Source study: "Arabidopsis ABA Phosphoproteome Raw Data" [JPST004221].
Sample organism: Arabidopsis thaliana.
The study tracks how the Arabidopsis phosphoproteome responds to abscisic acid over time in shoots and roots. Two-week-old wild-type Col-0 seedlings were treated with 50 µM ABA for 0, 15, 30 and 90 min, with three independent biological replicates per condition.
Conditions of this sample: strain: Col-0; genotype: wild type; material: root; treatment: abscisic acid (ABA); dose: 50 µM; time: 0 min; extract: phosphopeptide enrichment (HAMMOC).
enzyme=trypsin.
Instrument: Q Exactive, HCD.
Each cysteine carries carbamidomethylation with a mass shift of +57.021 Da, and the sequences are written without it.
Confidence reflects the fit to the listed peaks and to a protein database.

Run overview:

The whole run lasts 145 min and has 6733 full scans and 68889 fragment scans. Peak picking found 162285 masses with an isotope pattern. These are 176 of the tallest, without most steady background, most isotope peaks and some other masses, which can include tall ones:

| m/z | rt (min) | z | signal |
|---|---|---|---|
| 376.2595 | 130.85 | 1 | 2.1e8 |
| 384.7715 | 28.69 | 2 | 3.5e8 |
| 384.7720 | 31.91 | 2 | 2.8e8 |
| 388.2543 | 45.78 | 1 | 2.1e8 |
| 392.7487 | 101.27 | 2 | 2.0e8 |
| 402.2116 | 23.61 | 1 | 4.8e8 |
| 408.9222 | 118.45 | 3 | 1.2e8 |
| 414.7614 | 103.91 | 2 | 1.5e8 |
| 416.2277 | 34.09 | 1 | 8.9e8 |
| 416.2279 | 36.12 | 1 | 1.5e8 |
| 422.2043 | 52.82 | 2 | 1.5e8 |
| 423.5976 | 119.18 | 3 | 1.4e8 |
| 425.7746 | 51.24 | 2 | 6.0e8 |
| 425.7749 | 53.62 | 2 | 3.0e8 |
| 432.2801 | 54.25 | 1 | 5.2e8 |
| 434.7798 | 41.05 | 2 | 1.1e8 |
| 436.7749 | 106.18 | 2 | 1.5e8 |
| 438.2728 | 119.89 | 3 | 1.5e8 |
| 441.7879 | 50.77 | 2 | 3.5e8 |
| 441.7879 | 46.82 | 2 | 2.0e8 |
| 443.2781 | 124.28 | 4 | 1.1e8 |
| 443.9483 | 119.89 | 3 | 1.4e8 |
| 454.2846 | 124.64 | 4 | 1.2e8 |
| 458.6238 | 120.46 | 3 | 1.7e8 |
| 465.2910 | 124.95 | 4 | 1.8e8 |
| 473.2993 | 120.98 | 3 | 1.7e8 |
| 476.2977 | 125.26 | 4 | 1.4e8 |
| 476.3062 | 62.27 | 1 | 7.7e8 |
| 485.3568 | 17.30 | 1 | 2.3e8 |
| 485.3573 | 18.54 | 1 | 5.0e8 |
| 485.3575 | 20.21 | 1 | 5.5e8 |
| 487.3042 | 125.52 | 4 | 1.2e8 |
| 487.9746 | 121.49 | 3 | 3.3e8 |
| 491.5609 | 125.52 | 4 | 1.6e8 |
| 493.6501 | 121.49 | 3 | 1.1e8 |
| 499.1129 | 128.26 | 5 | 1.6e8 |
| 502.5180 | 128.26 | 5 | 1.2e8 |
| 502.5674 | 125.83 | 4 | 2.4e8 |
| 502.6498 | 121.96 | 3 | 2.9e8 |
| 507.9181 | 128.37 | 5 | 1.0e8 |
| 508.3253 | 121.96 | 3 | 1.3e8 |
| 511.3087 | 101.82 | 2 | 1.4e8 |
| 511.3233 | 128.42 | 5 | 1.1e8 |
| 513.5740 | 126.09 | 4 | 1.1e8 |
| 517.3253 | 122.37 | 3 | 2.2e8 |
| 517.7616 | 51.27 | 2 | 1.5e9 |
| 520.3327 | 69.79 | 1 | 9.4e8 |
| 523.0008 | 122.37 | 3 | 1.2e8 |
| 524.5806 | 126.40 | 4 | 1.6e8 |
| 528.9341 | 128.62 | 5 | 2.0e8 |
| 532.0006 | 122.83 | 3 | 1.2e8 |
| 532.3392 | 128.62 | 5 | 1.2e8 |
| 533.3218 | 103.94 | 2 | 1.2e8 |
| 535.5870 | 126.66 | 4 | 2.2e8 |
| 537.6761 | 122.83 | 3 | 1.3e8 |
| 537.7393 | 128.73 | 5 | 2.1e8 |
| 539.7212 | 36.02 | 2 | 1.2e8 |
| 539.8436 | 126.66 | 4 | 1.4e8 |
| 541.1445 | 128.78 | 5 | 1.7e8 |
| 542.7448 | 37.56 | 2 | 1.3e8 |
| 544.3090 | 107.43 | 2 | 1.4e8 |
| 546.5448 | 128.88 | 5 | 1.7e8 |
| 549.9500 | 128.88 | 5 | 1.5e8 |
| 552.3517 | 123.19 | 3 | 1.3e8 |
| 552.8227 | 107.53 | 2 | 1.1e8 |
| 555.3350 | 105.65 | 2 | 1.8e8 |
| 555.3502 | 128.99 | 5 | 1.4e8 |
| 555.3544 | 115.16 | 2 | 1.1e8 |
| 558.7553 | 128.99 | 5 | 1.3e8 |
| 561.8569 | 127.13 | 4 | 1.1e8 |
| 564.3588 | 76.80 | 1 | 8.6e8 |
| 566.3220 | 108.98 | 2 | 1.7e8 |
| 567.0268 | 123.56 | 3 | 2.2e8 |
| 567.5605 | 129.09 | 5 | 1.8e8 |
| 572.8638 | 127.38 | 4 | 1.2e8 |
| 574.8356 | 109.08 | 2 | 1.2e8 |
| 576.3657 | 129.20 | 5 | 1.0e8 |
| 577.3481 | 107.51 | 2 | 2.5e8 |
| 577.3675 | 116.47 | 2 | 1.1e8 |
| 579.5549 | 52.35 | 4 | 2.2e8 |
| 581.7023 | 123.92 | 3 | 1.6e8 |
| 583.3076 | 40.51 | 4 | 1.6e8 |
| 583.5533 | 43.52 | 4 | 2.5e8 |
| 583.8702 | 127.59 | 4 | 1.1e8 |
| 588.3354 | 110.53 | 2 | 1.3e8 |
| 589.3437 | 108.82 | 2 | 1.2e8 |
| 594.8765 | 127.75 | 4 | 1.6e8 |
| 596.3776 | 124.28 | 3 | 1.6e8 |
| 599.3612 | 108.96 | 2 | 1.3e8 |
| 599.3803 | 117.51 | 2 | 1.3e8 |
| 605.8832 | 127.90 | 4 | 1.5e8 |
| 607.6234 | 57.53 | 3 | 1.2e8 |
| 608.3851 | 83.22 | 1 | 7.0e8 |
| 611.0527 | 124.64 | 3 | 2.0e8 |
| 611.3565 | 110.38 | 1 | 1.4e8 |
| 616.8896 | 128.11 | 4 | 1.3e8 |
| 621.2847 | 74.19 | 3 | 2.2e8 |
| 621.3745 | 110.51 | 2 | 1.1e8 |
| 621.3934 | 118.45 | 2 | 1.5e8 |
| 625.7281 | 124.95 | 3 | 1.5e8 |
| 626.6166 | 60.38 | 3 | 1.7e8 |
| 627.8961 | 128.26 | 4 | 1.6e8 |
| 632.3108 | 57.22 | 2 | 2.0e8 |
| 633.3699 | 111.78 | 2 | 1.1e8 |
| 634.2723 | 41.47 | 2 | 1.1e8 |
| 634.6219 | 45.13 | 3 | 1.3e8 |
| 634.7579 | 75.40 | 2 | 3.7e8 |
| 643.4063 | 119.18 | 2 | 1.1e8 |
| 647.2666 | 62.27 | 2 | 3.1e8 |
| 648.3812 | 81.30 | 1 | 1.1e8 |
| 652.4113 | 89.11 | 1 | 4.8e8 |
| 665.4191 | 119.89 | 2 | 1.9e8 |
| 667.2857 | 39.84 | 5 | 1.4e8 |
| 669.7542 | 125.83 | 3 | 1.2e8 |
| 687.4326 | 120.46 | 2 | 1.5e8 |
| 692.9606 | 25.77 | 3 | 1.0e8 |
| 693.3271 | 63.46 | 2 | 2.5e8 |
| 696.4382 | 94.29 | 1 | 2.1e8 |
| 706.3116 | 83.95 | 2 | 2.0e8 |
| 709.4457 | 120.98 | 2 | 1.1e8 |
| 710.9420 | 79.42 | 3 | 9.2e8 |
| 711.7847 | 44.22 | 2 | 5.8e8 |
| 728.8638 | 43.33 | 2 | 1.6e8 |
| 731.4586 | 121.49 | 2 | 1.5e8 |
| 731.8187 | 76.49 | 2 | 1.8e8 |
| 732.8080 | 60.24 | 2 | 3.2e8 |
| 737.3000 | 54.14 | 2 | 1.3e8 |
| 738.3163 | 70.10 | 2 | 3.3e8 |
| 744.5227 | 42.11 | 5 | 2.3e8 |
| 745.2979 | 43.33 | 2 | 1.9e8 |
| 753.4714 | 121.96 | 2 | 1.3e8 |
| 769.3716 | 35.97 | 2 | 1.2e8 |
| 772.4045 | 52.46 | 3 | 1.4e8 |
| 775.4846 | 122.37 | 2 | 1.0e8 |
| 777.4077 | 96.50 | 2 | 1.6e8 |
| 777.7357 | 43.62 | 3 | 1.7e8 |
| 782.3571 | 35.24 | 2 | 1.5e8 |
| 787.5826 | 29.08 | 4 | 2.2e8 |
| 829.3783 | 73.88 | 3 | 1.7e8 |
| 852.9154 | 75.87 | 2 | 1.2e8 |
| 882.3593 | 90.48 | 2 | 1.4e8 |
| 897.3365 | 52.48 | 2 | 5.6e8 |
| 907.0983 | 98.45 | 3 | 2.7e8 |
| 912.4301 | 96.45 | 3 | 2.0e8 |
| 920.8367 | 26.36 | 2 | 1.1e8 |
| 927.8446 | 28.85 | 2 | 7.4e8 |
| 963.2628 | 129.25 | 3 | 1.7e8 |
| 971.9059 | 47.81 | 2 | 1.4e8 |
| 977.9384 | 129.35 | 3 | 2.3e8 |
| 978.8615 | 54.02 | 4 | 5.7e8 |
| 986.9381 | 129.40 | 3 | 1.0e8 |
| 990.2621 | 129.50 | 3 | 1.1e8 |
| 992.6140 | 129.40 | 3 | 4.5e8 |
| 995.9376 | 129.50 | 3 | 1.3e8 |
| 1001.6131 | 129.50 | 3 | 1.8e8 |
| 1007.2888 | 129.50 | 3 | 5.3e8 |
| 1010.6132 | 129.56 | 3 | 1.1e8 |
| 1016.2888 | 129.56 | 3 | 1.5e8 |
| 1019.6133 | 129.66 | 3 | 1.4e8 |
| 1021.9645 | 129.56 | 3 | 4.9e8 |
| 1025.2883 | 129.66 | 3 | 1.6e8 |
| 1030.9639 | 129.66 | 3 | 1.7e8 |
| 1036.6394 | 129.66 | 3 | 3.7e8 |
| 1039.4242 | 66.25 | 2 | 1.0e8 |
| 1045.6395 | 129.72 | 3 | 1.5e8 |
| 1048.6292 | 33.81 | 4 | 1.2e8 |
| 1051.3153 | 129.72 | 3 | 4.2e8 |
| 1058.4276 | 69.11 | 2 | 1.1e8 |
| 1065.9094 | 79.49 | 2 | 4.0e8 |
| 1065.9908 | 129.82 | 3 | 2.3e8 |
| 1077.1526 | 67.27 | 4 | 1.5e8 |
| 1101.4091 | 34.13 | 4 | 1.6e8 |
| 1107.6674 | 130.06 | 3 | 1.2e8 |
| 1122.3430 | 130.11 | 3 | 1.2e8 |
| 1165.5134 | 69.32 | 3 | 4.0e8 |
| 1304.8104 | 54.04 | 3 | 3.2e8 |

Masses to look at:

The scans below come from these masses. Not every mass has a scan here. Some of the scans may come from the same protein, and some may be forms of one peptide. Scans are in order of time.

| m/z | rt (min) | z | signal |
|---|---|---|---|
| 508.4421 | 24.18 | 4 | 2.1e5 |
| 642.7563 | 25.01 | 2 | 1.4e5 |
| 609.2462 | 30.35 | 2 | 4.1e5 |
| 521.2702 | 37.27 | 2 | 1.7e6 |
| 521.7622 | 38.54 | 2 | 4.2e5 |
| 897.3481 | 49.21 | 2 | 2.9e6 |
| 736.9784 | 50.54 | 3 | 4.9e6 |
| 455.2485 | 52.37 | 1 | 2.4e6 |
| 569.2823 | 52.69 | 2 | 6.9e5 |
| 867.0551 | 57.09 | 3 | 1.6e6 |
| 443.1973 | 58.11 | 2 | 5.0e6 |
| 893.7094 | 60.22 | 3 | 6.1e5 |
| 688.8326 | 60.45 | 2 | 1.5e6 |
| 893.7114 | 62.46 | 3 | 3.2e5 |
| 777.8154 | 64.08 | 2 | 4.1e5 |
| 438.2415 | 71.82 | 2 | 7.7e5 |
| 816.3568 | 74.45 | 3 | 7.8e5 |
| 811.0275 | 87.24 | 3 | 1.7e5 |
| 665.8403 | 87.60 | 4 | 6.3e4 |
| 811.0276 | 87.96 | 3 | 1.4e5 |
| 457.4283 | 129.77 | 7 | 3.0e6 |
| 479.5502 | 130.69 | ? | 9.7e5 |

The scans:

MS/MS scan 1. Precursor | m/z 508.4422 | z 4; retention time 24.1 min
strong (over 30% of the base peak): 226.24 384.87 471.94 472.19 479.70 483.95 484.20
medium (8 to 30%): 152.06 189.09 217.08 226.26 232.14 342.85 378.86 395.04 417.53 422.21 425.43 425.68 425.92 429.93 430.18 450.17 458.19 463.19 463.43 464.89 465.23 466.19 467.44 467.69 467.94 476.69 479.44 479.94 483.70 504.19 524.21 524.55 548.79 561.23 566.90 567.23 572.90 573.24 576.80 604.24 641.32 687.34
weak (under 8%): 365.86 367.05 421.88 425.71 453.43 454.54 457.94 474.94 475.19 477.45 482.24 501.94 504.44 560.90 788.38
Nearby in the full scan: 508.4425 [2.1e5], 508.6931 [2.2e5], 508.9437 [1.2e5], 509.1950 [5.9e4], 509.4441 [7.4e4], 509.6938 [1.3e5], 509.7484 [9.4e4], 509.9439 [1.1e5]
Labelled peaks: none
Suggested sequence: not identified

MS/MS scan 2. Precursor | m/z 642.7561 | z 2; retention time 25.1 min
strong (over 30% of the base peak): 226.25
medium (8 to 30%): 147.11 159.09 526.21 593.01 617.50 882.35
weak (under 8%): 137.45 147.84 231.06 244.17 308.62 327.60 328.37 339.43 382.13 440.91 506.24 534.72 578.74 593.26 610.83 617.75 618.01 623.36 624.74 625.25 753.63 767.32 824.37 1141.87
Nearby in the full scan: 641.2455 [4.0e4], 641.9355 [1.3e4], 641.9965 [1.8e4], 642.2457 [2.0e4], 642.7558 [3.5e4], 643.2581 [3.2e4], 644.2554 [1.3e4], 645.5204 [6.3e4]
Labelled peaks: 147.11 y1; 506.24 y4; 767.32 y6; 882.35 y7; 534.72 y8^2; 526.21 y8-NH3^2; 159.09 immonium W
Suggested sequence: ESWDM(+15.99)NTEEK
How sure: good
Other possibilities: n/a
Source protein: Peptidyl-prolyl cis-trans isomerase FKBP62 (FKBP62, Q38931)

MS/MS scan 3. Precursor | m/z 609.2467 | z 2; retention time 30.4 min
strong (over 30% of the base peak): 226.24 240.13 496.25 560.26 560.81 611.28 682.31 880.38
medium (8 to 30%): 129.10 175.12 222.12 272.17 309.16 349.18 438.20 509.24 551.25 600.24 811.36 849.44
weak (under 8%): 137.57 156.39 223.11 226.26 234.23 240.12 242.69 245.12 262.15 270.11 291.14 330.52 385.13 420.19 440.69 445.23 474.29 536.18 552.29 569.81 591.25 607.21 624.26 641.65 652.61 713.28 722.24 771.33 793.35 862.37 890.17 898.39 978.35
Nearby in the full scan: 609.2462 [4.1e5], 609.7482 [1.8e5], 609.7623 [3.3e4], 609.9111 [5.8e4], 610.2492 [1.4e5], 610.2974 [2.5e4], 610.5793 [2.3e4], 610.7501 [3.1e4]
Labelled peaks: 175.12 y1; 262.15 y2; 349.18 y3; 496.25 y4; 611.28 y5; 682.31 y6; 811.36 y7; 978.35 y8; 240.13 b2; 536.18 b4; 607.21 b5; 722.24 b6; 245.12 y2-NH3; 793.35 y7-H2O; 880.38 y8-H3PO4; 440.69 y8-H3PO4^2; 222.12 b2-H2O; 223.11 b2-NH3; 309.16 b3-H3PO4; 438.20 b4-H3PO4; 509.24 b5-H3PO4; 624.26 b6-H3PO4; 771.33 b7-H3PO4; 560.26 precursor-H3PO4^2; 600.24 precursor-H2O^2
Suggested sequence: (-17.03)-QKS(+79.97)EADFSSR
How sure: firm
Other possibilities: n/a
Source protein: LysM domain-containing protein (C24_LOCUS21539, A0A5S9Y2G4)

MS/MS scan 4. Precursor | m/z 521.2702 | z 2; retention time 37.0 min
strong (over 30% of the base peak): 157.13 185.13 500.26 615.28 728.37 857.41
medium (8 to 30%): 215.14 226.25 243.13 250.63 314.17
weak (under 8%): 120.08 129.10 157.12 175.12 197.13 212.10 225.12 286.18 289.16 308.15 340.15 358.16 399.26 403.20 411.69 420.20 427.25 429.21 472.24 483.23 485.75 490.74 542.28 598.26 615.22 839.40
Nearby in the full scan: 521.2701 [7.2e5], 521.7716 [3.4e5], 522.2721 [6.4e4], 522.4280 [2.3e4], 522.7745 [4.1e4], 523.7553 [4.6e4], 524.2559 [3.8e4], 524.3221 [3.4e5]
Labelled peaks: 175.12 y1; 289.16 y2; 403.20 y3; 500.26 y4; 250.63 y4^2; 615.28 y5; 308.15 y5^2; 728.37 y6; 857.41 y7; 429.21 y7^2; 485.75 y8^2; 185.13 b2; 314.17 b3; 427.25 b4; 542.28 b5; 483.23 y4-NH3; 598.26 y5-NH3; 839.40 y7-H2O; 420.20 y7-H2O^2; 157.13 a2; 286.18 a3; 399.26 a4; 212.10 internal PN; 215.14 internal LE-CO; 225.12 internal LE-H2O; 243.13 internal LE; 340.15 internal EID-H2O; 358.16 internal EID
Suggested sequence: ALEIDPNNR
How sure: firm
Other possibilities: n/a
Source protein: Peptidyl-prolyl cis-trans isomerase FKBP62 (FKBP62, Q38931)

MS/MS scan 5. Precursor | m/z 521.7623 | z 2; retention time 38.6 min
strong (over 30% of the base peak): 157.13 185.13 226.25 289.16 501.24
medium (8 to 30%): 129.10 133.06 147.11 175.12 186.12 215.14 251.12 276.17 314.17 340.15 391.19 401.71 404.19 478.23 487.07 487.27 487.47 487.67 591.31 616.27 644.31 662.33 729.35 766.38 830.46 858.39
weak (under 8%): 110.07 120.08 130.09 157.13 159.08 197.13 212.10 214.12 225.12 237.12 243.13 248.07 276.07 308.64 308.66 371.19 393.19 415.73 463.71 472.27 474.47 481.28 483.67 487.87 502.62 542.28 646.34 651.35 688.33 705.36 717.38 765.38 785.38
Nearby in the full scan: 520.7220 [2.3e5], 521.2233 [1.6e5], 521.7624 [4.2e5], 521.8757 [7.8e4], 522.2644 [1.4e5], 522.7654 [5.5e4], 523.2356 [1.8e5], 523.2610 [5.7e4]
Compared with scan 4, this peptide measures about 0.98 Da heavier. The peaks in common include scan 4's b2, b3, b5, y1 and y2. Moved by the same mass, divided by the ion's charge: that scan's y3 to 404.19, y4 to 501.24, y4^2 to 251.12, y5 to 616.27, y5^2 to 308.64.
Labelled peaks: 175.12 y1; 289.16 y2; 404.19 y3; 501.24 y4; 251.12 y4^2; 616.27 y5; 308.64 y5^2; 729.35 y6; 858.39 y7; 185.13 b2; 314.17 b3; 542.28 b5; 157.13 a2; 215.14 internal LE-CO; 225.12 internal LE-H2O; 243.13 internal LE
Suggested sequence: ALEIDPN(+0.98)NR
How sure: firm
Other possibilities: n/a
Source protein: Peptidyl-prolyl cis-trans isomerase FKBP62 (FKBP62, Q38931)

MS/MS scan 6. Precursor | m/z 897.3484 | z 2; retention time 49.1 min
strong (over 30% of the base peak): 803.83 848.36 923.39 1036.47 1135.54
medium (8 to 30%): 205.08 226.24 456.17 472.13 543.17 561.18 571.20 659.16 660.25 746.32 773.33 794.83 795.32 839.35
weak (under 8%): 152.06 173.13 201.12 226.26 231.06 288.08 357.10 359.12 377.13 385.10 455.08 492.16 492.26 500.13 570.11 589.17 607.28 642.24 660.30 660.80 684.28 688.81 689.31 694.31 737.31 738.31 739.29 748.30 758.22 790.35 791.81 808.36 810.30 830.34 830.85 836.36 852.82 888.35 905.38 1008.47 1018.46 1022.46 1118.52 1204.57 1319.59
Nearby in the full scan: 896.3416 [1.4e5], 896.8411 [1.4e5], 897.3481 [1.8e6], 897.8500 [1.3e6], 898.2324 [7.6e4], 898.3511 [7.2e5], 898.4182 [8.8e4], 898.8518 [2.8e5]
Labelled peaks: 205.08 y2; 377.13 y4; 492.16 y5; 659.16 y6; 758.22 y7; 201.12 b2; 492.26 b5; 607.28 b6; 694.31 b7; 808.36 b8; 923.39 b9; 1036.47 b10; 1135.54 b11; 852.82 b16^2; 359.12 y4-H2O; 561.18 y6-H3PO4; 660.25 y7-H3PO4; 773.33 y8-H3PO4; 748.30 y15-H3PO4^2; 791.81 y16-H3PO4^2; 790.35 b8-H2O; 905.38 b9-H2O; 1018.46 b10-H2O; 1204.57 b12-H3PO4; 1319.59 b13-H3PO4; 660.30 b13-H3PO4^2; 688.81 b14-H3PO4^2; 746.32 b15-H3PO4^2; 803.83 b16-H3PO4^2; 173.13 a2; 1008.47 a10; 848.36 precursor-H3PO4^2; 888.35 precursor-H2O^2; 231.06 internal DD; 288.08 internal DGD; 660.80 b13-H3PO4^2 M+1; 689.31 b14-H3PO4^2 M+1
Suggested sequence: ISGPHDSNDLVS(+79.97)DGDDA
How sure: firm
Other possibilities: n/a
Source protein: Protein yippee-like At3g55890 (At3g55890, Q9LY56)

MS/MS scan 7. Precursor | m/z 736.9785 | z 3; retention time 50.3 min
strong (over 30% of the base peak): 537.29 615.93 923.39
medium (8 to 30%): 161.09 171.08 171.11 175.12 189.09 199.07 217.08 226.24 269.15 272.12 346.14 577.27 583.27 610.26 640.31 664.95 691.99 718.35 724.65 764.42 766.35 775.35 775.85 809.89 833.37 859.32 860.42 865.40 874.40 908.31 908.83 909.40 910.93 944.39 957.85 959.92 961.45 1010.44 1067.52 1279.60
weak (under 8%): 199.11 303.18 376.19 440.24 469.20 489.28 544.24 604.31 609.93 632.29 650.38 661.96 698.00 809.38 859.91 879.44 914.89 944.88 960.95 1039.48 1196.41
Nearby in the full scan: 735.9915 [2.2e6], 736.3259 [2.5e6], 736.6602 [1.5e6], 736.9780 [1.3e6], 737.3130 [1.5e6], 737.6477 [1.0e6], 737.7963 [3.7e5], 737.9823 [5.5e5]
Labelled peaks: 175.12 y1; 303.18 y2; 440.24 y3; 537.29 y4; 269.15 y4^2; 650.38 y5; 764.42 y6; 879.44 y7; 1067.52 y9; 1279.60 y11; 640.31 y11^2; 923.39 y16^2; 615.93 y16^3; 664.95 y17^3; 217.08 b2; 583.27 y10-NH3^2; 775.35 y14-H3PO4^2; 874.40 y16-H3PO4^2; 914.89 y16-NH3^2; 199.07 b2-H2O; 346.14 b3-H2O; 544.24 b5-H2O; 944.88 b17-H2O^2; 189.09 a2; 171.11 internal PT-CO; 199.11 internal PT; 775.85 y14-H3PO4^2 M+1
Suggested sequence: ESFPTS(+79.97)SNPDSTDNIPHQR
How sure: tentative
Other possibilities: ESFPTSS(+79.97)NPDSTDNIPHQR, tentative
These differ only in where the modification sits.
Source protein: hypothetical protein (At3g58630, A0A384LCJ3)

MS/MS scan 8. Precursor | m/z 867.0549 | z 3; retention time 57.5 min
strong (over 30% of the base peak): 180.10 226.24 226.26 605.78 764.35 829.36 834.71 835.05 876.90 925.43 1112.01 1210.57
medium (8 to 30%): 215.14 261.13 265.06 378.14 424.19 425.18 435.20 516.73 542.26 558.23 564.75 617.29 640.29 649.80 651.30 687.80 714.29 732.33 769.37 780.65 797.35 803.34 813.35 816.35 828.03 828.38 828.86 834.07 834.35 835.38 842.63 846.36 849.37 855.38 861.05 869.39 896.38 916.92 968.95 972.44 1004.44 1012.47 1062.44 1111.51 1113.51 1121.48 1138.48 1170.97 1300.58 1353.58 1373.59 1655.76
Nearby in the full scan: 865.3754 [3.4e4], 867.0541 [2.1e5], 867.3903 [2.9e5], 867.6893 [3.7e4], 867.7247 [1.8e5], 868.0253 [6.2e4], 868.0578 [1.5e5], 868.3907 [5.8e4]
Labelled peaks: 732.33 y7; 869.39 y8; 435.20 y8^2; 1113.51 y10; 1210.57 y11; 605.78 y11^2; 1655.76 y16; 828.38 y16^2; 876.90 y17^2; 925.43 y18^2; 968.95 y19^2; 1012.47 y20^2; 1111.51 y22^2; 378.14 b3; 640.29 y12-H2O^2; 916.92 y18-NH3^2; 558.23 b5-H2O; 829.36 b8-H2O; 861.05 precursor-H2O^3; 1112.01 y22^2 M+1
Suggested sequence: IPS(+79.97)PTSSPPPSSSSPPFHGSNSPDR
How sure: good
Other possibilities: n/a
Source protein: LysM domain-containing protein (C24_LOCUS21539, A0A5S9Y2G4)

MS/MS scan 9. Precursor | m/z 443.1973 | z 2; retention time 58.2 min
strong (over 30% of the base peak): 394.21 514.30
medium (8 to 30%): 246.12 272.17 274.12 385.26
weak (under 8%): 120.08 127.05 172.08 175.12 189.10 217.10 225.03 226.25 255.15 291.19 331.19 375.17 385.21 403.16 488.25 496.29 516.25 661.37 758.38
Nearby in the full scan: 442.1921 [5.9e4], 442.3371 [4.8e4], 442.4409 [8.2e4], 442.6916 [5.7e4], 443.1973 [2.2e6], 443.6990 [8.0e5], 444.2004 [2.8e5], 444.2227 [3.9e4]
Labelled peaks: 175.12 y1; 272.17 y2; 385.26 y3; 514.30 y4; 661.37 y5; 331.19 y5^2; 225.03 b2; 255.15 y2-NH3; 496.29 y4-H2O; 127.05 b2-H3PO4; 274.12 b3-H3PO4; 403.16 b4-H3PO4; 516.25 b5-H3PO4; 394.21 precursor-H3PO4^2; 120.08 immonium F
Suggested sequence: GS(+79.97)FELPR
How sure: good
Other possibilities: n/a
Source protein: Syntaxin-132 (SYP132, Q8VZU2)

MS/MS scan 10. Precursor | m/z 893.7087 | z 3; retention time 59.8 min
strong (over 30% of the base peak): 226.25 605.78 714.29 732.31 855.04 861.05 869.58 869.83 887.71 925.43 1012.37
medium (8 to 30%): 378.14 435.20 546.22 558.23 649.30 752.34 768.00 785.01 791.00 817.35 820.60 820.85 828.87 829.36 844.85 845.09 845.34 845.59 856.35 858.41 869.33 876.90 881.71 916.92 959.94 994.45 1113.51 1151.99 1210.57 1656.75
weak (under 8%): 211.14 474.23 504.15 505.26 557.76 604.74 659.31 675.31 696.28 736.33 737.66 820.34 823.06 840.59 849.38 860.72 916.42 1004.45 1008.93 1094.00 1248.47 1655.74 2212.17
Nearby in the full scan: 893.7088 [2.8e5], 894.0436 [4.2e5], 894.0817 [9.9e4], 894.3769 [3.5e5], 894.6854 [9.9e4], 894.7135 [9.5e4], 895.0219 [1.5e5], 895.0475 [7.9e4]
Against scan 8, the neutral mass is about 79.96 Da heavier. The peaks in common include that scan's b3, y8^2, y10, y11, y11^2, y16, y17^2 and y18^2. Moved by the same mass, divided by the ion's charge: scan 8's y19^2 to 1008.93.
Labelled peaks: 474.23 y4; 675.31 y6; 435.20 y8^2; 1113.51 y10; 1210.57 y11; 605.78 y11^2; 649.30 y12^2; 736.33 y14^2; 1655.74 y16; 876.90 y17^2; 925.43 y18^2; 1008.93 y19^2; 768.00 y22^3; 211.14 b2; 378.14 b3; 916.42 y18-H2O^2; 959.94 y19-H3PO4^2; 558.23 b5-H2O; 861.05 precursor-H3PO4^3; 887.71 precursor-H2O^3; 916.92 y18-H2O^2 M+1; 1656.75 y16 M+1
Suggested sequence: IPS(+79.97)PTSS(+79.97)PPPSSSSPPFHGSNSPDR
How sure: firm
Other possibilities: n/a
Source protein: LysM domain-containing protein (C24_LOCUS21539, A0A5S9Y2G4)

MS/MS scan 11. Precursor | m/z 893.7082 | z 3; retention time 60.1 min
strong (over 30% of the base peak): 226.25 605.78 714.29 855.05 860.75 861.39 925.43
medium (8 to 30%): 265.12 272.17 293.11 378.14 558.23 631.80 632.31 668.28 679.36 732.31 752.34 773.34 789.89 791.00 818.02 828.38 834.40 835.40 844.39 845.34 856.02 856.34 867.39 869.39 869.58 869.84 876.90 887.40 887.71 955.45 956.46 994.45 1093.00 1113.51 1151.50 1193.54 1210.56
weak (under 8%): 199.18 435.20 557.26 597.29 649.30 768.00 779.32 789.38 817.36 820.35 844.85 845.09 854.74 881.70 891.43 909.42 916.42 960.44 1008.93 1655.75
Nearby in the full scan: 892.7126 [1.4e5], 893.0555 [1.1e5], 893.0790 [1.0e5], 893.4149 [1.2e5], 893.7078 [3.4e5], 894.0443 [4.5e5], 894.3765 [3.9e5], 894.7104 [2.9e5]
The same precursor as scan 10 and at about the same time. Shared peaks include scan 10's y11, y11^2, y12^2, y16, y17^2, y18^2, y19^2 and y22^3.
Labelled peaks: 869.39 y8; 435.20 y8^2; 1113.51 y10; 557.26 y10^2; 1210.56 y11; 605.78 y11^2; 649.30 y12^2; 1655.75 y16; 828.38 y16^2; 876.90 y17^2; 925.43 y18^2; 1008.93 y19^2; 1151.50 y22^2; 768.00 y22^3; 378.14 b3; 1193.54 y11-NH3; 916.42 y18-H2O^2; 558.23 b5-H2O; 887.71 precursor-H2O^3
Suggested sequence: IPS(+79.97)PTSS(+79.97)PPPSSSSPPFHGSNSPDR
How sure: fair
Other possibilities: n/a
Source protein: LysM domain-containing protein (C24_LOCUS21539, A0A5S9Y2G4), if the peptide is right

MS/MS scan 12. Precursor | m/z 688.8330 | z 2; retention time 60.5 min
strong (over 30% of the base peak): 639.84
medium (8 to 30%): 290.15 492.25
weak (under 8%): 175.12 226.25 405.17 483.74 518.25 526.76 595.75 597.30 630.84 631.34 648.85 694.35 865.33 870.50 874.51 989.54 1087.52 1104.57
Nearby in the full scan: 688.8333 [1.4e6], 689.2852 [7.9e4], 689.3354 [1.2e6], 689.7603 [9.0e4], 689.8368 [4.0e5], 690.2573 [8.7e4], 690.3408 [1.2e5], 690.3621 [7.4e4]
Labelled peaks: 175.12 y1; 290.15 y2; 405.17 y3; 492.25 y8^2; 1087.52 b9; 483.74 y8-NH3^2; 526.76 y9-H3PO4^2; 874.51 b8-H3PO4; 989.54 b9-H3PO4; 1104.57 b10-H3PO4; 639.84 precursor-H3PO4^2; 597.30 internal PLRDD; 694.35 internal PPLRDD
Suggested sequence: ILS(+79.97)PPLRDDDR
How sure: firm
Other possibilities: n/a
Source protein: Serine/threonine-protein kinase AFC3 (AFC3, P51568)

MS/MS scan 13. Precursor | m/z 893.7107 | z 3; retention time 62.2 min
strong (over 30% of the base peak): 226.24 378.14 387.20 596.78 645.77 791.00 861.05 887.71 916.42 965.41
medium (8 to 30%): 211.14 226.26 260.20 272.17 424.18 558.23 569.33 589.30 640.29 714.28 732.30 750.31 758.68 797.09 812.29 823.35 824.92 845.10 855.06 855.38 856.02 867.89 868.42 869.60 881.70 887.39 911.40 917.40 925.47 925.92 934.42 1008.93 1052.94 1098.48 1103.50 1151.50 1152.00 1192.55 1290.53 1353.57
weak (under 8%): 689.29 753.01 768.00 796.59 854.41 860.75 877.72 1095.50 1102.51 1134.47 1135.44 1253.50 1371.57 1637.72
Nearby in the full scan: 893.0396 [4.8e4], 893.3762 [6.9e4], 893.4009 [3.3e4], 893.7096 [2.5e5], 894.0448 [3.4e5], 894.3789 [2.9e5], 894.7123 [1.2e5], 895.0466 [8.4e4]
The same precursor as scan 10, but 2 min later. A modification may sit on another residue here, which would move the fragments between the two sites. Recurring here: that scan's b2, b3, y19^2 and y22^3.
Labelled peaks: 387.20 y3; 812.29 y7; 1290.53 y11; 645.77 y11^2; 689.29 y12^2; 965.41 y18^2; 1008.93 y19^2; 1151.50 y22^2; 768.00 y22^3; 856.02 y24^3; 211.14 b2; 378.14 b3; 750.31 b7; 934.42 b18^2; 1095.50 y10-H3PO4; 1192.55 y11-H3PO4; 596.78 y11-H3PO4^2; 640.29 y12-H3PO4^2; 1637.72 y16-H3PO4; 867.89 y17-H3PO4^2; 916.42 y18-H3PO4^2; 1102.51 y22-H3PO4^2; 558.23 b5-H2O; 732.30 b7-H2O; 1371.57 b14-H2O; 861.05 precursor-H3PO4^3; 887.71 precursor-H2O^3; 1152.00 y22^2 M+1
Suggested sequence: IPS(+79.97)PTSSPPPSSSSPPFHGSNS(+79.97)PDR
How sure: fair
Other possibilities: IPS(+79.97)PTSSPPPSSSSPPFHGS(+79.97)NSPDR, speculative
These differ only in where the modification sits.
Source protein: LysM domain-containing protein (C24_LOCUS21539, A0A5S9Y2G4)

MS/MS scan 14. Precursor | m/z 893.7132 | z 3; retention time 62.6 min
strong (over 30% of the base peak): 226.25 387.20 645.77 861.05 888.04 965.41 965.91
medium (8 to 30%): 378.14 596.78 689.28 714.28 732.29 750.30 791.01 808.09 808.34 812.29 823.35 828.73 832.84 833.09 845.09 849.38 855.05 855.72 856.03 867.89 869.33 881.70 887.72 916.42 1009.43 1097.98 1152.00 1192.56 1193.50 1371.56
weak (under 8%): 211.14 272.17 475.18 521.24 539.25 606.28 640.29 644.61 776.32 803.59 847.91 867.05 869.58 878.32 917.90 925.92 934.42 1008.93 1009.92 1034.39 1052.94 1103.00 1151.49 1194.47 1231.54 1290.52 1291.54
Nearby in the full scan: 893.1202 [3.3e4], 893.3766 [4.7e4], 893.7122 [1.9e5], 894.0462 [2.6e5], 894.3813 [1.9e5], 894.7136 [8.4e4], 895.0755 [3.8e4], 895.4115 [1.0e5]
The same precursor as scan 10, but 3 min later. A modification may sit on another residue here, which would move the fragments between the two sites. The peaks in common include that scan's b2, b3 and y19^2.
Labelled peaks: 387.20 y3; 812.29 y7; 475.18 y8^2; 1290.52 y11; 645.77 y11^2; 689.28 y12^2; 776.32 y14^2; 965.41 y18^2; 1008.93 y19^2; 1151.49 y22^2; 211.14 b2; 378.14 b3; 750.30 b7; 934.42 b18^2; 1192.56 y11-H3PO4; 596.78 y11-H3PO4^2; 640.29 y12-H3PO4^2; 867.89 y17-H3PO4^2; 916.42 y18-H3PO4^2; 732.29 b7-H2O; 1097.98 b22-H3PO4^2; 861.05 precursor-H3PO4^3; 888.04 precursor-NH3^3; 965.91 y18^2 M+1; 1009.43 y19^2 M+1; 1152.00 y22^2 M+1
Suggested sequence: IPS(+79.97)PTSSPPPSSSSPPFHGSNS(+79.97)PDR
How sure: fair
Other possibilities: IPS(+79.97)PTSSPPPSSSSPPFHGS(+79.97)NSPDR, speculative
These differ only in where the modification sits.
Source protein: LysM domain-containing protein (C24_LOCUS21539, A0A5S9Y2G4)

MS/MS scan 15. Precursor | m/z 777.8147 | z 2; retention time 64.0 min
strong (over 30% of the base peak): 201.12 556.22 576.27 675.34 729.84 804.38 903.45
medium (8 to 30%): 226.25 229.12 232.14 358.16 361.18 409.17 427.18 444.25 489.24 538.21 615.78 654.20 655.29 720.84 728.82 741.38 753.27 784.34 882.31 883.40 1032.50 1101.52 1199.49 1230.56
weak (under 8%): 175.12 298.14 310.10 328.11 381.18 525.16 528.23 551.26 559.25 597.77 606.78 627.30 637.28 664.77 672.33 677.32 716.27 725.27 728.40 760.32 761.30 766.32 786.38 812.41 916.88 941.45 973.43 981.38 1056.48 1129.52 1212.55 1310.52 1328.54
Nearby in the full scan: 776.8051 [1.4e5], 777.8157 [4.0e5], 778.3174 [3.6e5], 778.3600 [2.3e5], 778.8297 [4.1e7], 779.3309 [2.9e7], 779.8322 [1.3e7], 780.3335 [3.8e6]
Labelled peaks: 444.25 y4; 741.38 y7; 812.41 y8; 941.45 y9; 1056.48 y10; 201.12 y2-NH3; 627.30 y6-NH3; 716.27 b6-H3PO4; 1310.52 b12-H3PO4; 728.82 precursor-H3PO4^2
Suggested sequence: MT(+79.97)WDEAPAEPEAK
How sure: good
Other possibilities: n/a
Source protein: Serine/threonine-protein kinase AFC3 (AFC3, P51568)

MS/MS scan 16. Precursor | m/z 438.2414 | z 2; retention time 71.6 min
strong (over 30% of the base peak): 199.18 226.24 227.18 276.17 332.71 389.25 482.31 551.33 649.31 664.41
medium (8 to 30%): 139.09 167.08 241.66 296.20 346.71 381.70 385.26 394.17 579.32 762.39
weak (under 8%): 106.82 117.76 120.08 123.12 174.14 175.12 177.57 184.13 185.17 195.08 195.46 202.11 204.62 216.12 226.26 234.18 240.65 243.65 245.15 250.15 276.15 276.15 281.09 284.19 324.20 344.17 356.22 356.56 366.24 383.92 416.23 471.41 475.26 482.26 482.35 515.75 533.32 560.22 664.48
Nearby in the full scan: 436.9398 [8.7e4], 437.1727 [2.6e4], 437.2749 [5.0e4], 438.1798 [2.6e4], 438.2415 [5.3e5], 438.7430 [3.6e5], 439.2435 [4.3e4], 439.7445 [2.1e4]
Labelled peaks: 175.12 y1; 385.26 y3; 482.31 y4; 241.66 y4^2; 649.31 y5; 762.39 y6; 381.70 y6^2; 227.18 b2; 394.17 b3; 551.33 y5-H3PO4; 276.17 y5-H3PO4^2; 664.41 y6-H3PO4; 332.71 y6-H3PO4^2; 296.20 b3-H3PO4; 199.18 a2; 389.25 precursor-H3PO4^2; 281.09 internal LS(+79.97)
Suggested sequence: ILS(+79.97)PPLR
How sure: fair
Other possibilities: LIS(+79.97)PPLR, speculative; LLS(+79.97)PPLR, speculative
I/L variants: identical fragment masses.
Source protein: Serine/threonine-protein kinase AFC3 (AFC3, P51568) (or a close relative)

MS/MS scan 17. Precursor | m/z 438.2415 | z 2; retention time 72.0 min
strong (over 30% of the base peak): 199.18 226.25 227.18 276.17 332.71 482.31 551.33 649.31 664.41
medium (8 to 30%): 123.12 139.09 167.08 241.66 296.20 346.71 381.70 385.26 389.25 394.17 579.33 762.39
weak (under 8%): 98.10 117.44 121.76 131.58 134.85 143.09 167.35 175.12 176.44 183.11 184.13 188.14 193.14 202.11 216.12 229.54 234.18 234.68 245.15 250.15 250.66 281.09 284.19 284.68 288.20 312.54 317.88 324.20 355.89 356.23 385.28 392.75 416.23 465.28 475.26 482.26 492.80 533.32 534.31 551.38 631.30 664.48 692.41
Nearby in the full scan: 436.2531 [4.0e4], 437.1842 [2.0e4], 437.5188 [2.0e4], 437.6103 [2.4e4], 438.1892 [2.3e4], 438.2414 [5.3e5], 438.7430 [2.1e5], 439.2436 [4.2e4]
Labelled peaks: 175.12 y1; 288.20 y2; 385.26 y3; 482.31 y4; 241.66 y4^2; 649.31 y5; 762.39 y6; 381.70 y6^2; 227.18 b2; 394.17 b3; 465.28 y4-NH3; 551.33 y5-H3PO4; 631.30 y5-H2O; 276.17 y5-H3PO4^2; 664.41 y6-H3PO4; 332.71 y6-H3PO4^2; 296.20 b3-H3PO4; 199.18 a2; 389.25 precursor-H3PO4^2; 281.09 internal LS(+79.97)
Suggested sequence: ILS(+79.97)PPLR
How sure: fair
Other possibilities: LIS(+79.97)PPLR, speculative; LLS(+79.97)PPLR, speculative
I/L variants: identical fragment masses.
Source protein: Serine/threonine-protein kinase AFC3 (AFC3, P51568) (or a close relative)

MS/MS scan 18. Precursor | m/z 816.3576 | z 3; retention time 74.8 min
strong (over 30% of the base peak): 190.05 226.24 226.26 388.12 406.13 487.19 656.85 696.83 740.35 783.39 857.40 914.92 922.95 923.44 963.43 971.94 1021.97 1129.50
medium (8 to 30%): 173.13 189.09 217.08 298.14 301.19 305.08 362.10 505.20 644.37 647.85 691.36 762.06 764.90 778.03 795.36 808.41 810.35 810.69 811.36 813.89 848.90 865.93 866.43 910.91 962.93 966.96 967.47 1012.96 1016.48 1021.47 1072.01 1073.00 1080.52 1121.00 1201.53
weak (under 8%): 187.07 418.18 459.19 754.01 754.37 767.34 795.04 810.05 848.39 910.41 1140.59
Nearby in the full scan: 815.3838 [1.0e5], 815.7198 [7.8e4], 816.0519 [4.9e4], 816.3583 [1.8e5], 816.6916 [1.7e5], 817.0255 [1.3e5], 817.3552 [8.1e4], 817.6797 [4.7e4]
Labelled peaks: 644.37 y6; 696.83 y13^2; 740.35 y14^2; 813.89 y15^2; 857.40 y16^2; 914.92 y17^2; 971.94 y18^2; 1021.47 y19^2; 1129.50 y21^2; 190.05 b1; 305.08 b2; 406.13 b3; 505.20 b4; 647.85 y13-H3PO4^2; 691.36 y14-H3PO4^2; 764.90 y15-H3PO4^2; 808.41 y16-H3PO4^2; 848.39 y16-H2O^2; 865.93 y17-H3PO4^2; 922.95 y18-H3PO4^2; 962.93 y18-H2O^2; 963.43 y18-NH3^2; 1012.96 y19-NH3^2; 1080.52 y21-H3PO4^2; 1121.00 y21-NH3^2; 388.12 b3-H2O; 487.19 b4-H2O; 810.35 precursor-H2O^3; 189.09 internal DT-CO; 217.08 internal DT; 810.69 precursor-H2O^3 M+1; 848.90 y16-H2O^2 M+1; 866.43 y17-H3PO4^2 M+1; 923.44 y18-H3PO4^2 M+1; 1021.97 y19^2 M+1
Suggested sequence: (+42.01)-M(+15.99)DTVNDSFSPGSSRPS(+79.97)PATLSR
How sure: good
Other possibilities: (+42.01)-M(+15.99)DTVNDSFSPGSS(+79.97)RPSPATLSR, speculative; (+42.01)-M(+15.99)DTVNDSFSPGS(+79.97)SRPSPATLSR, speculative
These differ only in where the modification sits.
Source protein: hypothetical protein (At3g58630, A0A384LCJ3)

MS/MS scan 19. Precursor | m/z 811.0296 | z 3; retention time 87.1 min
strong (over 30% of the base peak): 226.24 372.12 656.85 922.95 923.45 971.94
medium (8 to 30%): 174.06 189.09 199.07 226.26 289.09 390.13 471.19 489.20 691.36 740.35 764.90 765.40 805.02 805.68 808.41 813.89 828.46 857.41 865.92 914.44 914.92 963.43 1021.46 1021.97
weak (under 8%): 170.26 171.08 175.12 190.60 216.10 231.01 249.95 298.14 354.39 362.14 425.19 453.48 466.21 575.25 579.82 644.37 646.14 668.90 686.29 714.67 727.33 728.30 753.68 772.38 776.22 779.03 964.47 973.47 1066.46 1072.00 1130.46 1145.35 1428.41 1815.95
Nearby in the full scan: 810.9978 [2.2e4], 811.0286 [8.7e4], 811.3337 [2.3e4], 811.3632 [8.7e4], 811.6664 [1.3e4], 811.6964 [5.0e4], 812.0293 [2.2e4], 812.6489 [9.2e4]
Compared with scan 18, this peptide measures about 15.98 Da lighter. Recurring here: scan 18's y6, y14^2, y15^2, y16^2, y17^2, y18^2 and y19^2. Shifted by that mass: scan 18's b3 to 390.13, b4 to 489.20.
Labelled peaks: 175.12 y1; 644.37 y6; 828.46 y8; 579.82 y11^2; 656.85 y13^2; 740.35 y14^2; 813.89 y15^2; 857.41 y16^2; 914.92 y17^2; 971.94 y18^2; 1021.46 y19^2; 1072.00 y20^2; 174.06 b1; 289.09 b2; 390.13 b3; 489.20 b4; 691.36 y14-H3PO4^2; 764.90 y15-H3PO4^2; 808.41 y16-H3PO4^2; 865.92 y17-H3PO4^2; 922.95 y18-H3PO4^2; 963.43 y18-NH3^2; 372.12 b3-H2O; 471.19 b4-H2O; 362.14 a3; 805.02 precursor-H2O^3; 765.40 y15-H3PO4^2 M+1; 923.45 y18-H3PO4^2 M+1; 1021.97 y19^2 M+1
Suggested sequence: (+42.01)-MDTVNDSFS(+79.97)PGSSRPSPATLSR
How sure: firm
Other possibilities: n/a
Source protein: hypothetical protein (At3g58630, A0A384LCJ3)

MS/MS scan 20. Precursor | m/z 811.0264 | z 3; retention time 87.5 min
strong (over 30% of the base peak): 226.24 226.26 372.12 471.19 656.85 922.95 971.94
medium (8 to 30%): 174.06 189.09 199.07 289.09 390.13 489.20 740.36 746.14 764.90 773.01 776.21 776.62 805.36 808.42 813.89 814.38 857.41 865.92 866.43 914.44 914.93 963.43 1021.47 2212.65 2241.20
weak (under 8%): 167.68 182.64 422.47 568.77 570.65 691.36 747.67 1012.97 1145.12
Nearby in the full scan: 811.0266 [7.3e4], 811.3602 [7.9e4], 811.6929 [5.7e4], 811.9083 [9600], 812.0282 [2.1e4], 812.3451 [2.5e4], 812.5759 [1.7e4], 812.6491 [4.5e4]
The same precursor as scan 19 and at about the same time. The peaks in common include scan 19's b3, b4, y13^2, y14^2, y15^2, y16^2, y18^2 and y19^2.
Labelled peaks: 656.85 y13^2; 740.36 y14^2; 813.89 y15^2; 857.41 y16^2; 971.94 y18^2; 1021.47 y19^2; 174.06 b1; 289.09 b2; 390.13 b3; 489.20 b4; 691.36 y14-H3PO4^2; 764.90 y15-H3PO4^2; 808.42 y16-H3PO4^2; 865.92 y17-H3PO4^2; 922.95 y18-H3PO4^2; 963.43 y18-NH3^2; 372.12 b3-H2O; 471.19 b4-H2O; 805.36 precursor-NH3^3; 866.43 y17-H3PO4^2 M+1
Suggested sequence: (+42.01)-MDTVNDSFS(+79.97)PGSSRPSPATLSR
How sure: good
Other possibilities: n/a
Source protein: hypothetical protein (At3g58630, A0A384LCJ3)

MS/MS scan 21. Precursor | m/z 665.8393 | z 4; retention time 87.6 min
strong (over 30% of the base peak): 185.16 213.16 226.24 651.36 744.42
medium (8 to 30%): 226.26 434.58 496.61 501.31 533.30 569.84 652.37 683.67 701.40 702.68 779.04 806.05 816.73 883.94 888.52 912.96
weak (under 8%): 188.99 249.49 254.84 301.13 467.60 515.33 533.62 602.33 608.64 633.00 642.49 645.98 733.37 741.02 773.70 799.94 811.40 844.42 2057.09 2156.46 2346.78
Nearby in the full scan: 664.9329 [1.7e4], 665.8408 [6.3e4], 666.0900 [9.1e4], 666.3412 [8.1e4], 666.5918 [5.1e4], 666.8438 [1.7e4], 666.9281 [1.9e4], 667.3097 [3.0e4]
Labelled peaks: none
Suggested sequence: no reliable match

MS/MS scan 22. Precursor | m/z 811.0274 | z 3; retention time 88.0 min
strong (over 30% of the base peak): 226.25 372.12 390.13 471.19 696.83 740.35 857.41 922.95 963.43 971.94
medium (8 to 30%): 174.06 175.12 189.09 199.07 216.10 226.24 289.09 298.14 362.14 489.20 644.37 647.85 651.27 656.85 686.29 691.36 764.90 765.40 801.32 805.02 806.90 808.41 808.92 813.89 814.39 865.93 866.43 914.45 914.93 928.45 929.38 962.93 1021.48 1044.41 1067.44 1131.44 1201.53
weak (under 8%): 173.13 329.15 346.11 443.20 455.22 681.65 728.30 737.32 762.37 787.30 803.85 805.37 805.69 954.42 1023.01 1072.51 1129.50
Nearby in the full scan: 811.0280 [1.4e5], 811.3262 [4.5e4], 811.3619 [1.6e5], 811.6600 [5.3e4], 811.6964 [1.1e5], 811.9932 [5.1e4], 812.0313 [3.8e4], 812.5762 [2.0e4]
The same precursor as scan 20. A modification may sit on another residue here, which would move the fragments between the two sites. Recurring here: that scan's b2, b3, b4, y14^2, y15^2, y16^2, y18^2 and y19^2.
Labelled peaks: 175.12 y1; 644.37 y6; 696.83 y13^2; 740.35 y14^2; 813.89 y15^2; 857.41 y16^2; 971.94 y18^2; 1021.48 y19^2; 174.06 b1; 289.09 b2; 390.13 b3; 489.20 b4; 647.85 y13-H3PO4^2; 691.36 y14-H3PO4^2; 764.90 y15-H3PO4^2; 805.37 y15-NH3^2; 808.41 y16-H3PO4^2; 865.93 y17-H3PO4^2; 922.95 y18-H3PO4^2; 962.93 y18-H2O^2; 963.43 y18-NH3^2; 1023.01 y20-H3PO4^2; 372.12 b3-H2O; 471.19 b4-H2O; 362.14 a3; 805.02 precursor-H2O^3; 329.15 internal VND; 808.92 y16-H3PO4^2 M+1; 814.39 y15^2 M+1; 866.43 y17-H3PO4^2 M+1
Suggested sequence: (+42.01)-MDTVNDSFSPGSSRPS(+79.97)PATLSR
How sure: fair
Other possibilities: (+42.01)-MDTVNDSFSPGSS(+79.97)RPSPATLSR, speculative; (+42.01)-MDTVNDSFSPGS(+79.97)SRPSPATLSR, speculative
These differ only in where the modification sits.
Source protein: hypothetical protein (At3g58630, A0A384LCJ3)

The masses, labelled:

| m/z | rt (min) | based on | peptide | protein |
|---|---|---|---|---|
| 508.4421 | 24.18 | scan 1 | unknown | - |
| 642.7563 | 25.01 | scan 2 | ESWDM(+15.99)NTEEK | FKBP62 |
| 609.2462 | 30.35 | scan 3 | (-17.03)-QKS(+79.97)EADFSSR | LysM domain-containing protein (A0A5S9Y2G4) |
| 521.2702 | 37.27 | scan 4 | ALEIDPNNR | FKBP62 |
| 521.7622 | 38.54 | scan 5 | ALEIDPN(+0.98)NR | FKBP62 |
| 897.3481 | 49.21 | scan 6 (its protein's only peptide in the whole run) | ISGPHDSNDLVS(+79.97)DGDDA | At3g55890 (rests on one peptide) |
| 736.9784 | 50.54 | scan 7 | ESFPTS(+79.97)SNPDSTDNIPHQR (site uncertain) | hypothetical protein (A0A384LCJ3) |
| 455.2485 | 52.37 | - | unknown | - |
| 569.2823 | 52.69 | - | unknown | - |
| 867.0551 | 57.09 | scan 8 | IPS(+79.97)PTSSPPPSSSSPPFHGSNSPDR | LysM domain-containing protein (A0A5S9Y2G4) |
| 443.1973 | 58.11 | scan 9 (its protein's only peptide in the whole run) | GS(+79.97)FELPR | SYP132 (rests on one peptide) |
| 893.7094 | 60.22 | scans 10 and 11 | IPS(+79.97)PTSS(+79.97)PPPSSSSPPFHGSNSPDR | LysM domain-containing protein (A0A5S9Y2G4) |
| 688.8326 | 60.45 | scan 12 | ILS(+79.97)PPLRDDDR | AFC3 |
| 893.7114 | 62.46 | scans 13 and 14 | IPS(+79.97)PTSSPPPSSSSPPFHGSNS(+79.97)PDR (site uncertain) | LysM domain-containing protein (A0A5S9Y2G4) |
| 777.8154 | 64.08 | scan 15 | MT(+79.97)WDEAPAEPEAK | AFC3 |
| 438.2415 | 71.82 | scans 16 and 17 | ILS(+79.97)PPLR (I or L uncertain) | AFC3 (or a close relative) |
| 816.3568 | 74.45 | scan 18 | (+42.01)-M(+15.99)DTVNDSFSPGSSRPS(+79.97)PATLSR (site uncertain) | hypothetical protein (A0A384LCJ3) |
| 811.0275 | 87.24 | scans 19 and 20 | (+42.01)-MDTVNDSFS(+79.97)PGSSRPSPATLSR | hypothetical protein (A0A384LCJ3) |
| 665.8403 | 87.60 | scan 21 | unknown | - |
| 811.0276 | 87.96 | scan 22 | (+42.01)-MDTVNDSFSPGSSRPS(+79.97)PATLSR (site uncertain) | hypothetical protein (A0A384LCJ3) |
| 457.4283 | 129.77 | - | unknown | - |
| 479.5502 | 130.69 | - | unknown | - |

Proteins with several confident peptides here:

- Scans 2, 4 and 5: 2 peptides of Peptidyl-prolyl cis-trans isomerase FKBP62 (FKBP62, Q38931). These scans cover residues 387-396 and 509-517 of its 551 residues.
- Scans 3, 8, 10, 13 and 14: 2 peptides of LysM domain-containing protein (C24_LOCUS21539, A0A5S9Y2G4). These scans cover residues 51-75 and 272-281 of its 409 residues. Scan 11 may belong here too.
- Scans 7, 18, 19, 20 and 22: 2 peptides of hypothetical protein (At3g58630, A0A384LCJ3). These scans cover residues 1-22 and 129-147 of its 321 residues.
- Scans 12, 15, 16 and 17: 3 peptides of Serine/threonine-protein kinase AFC3 (AFC3, P51568). These scans cover residues 20-32 and 45-55 of its 400 residues. 1 of the peptides could also come from a close relative.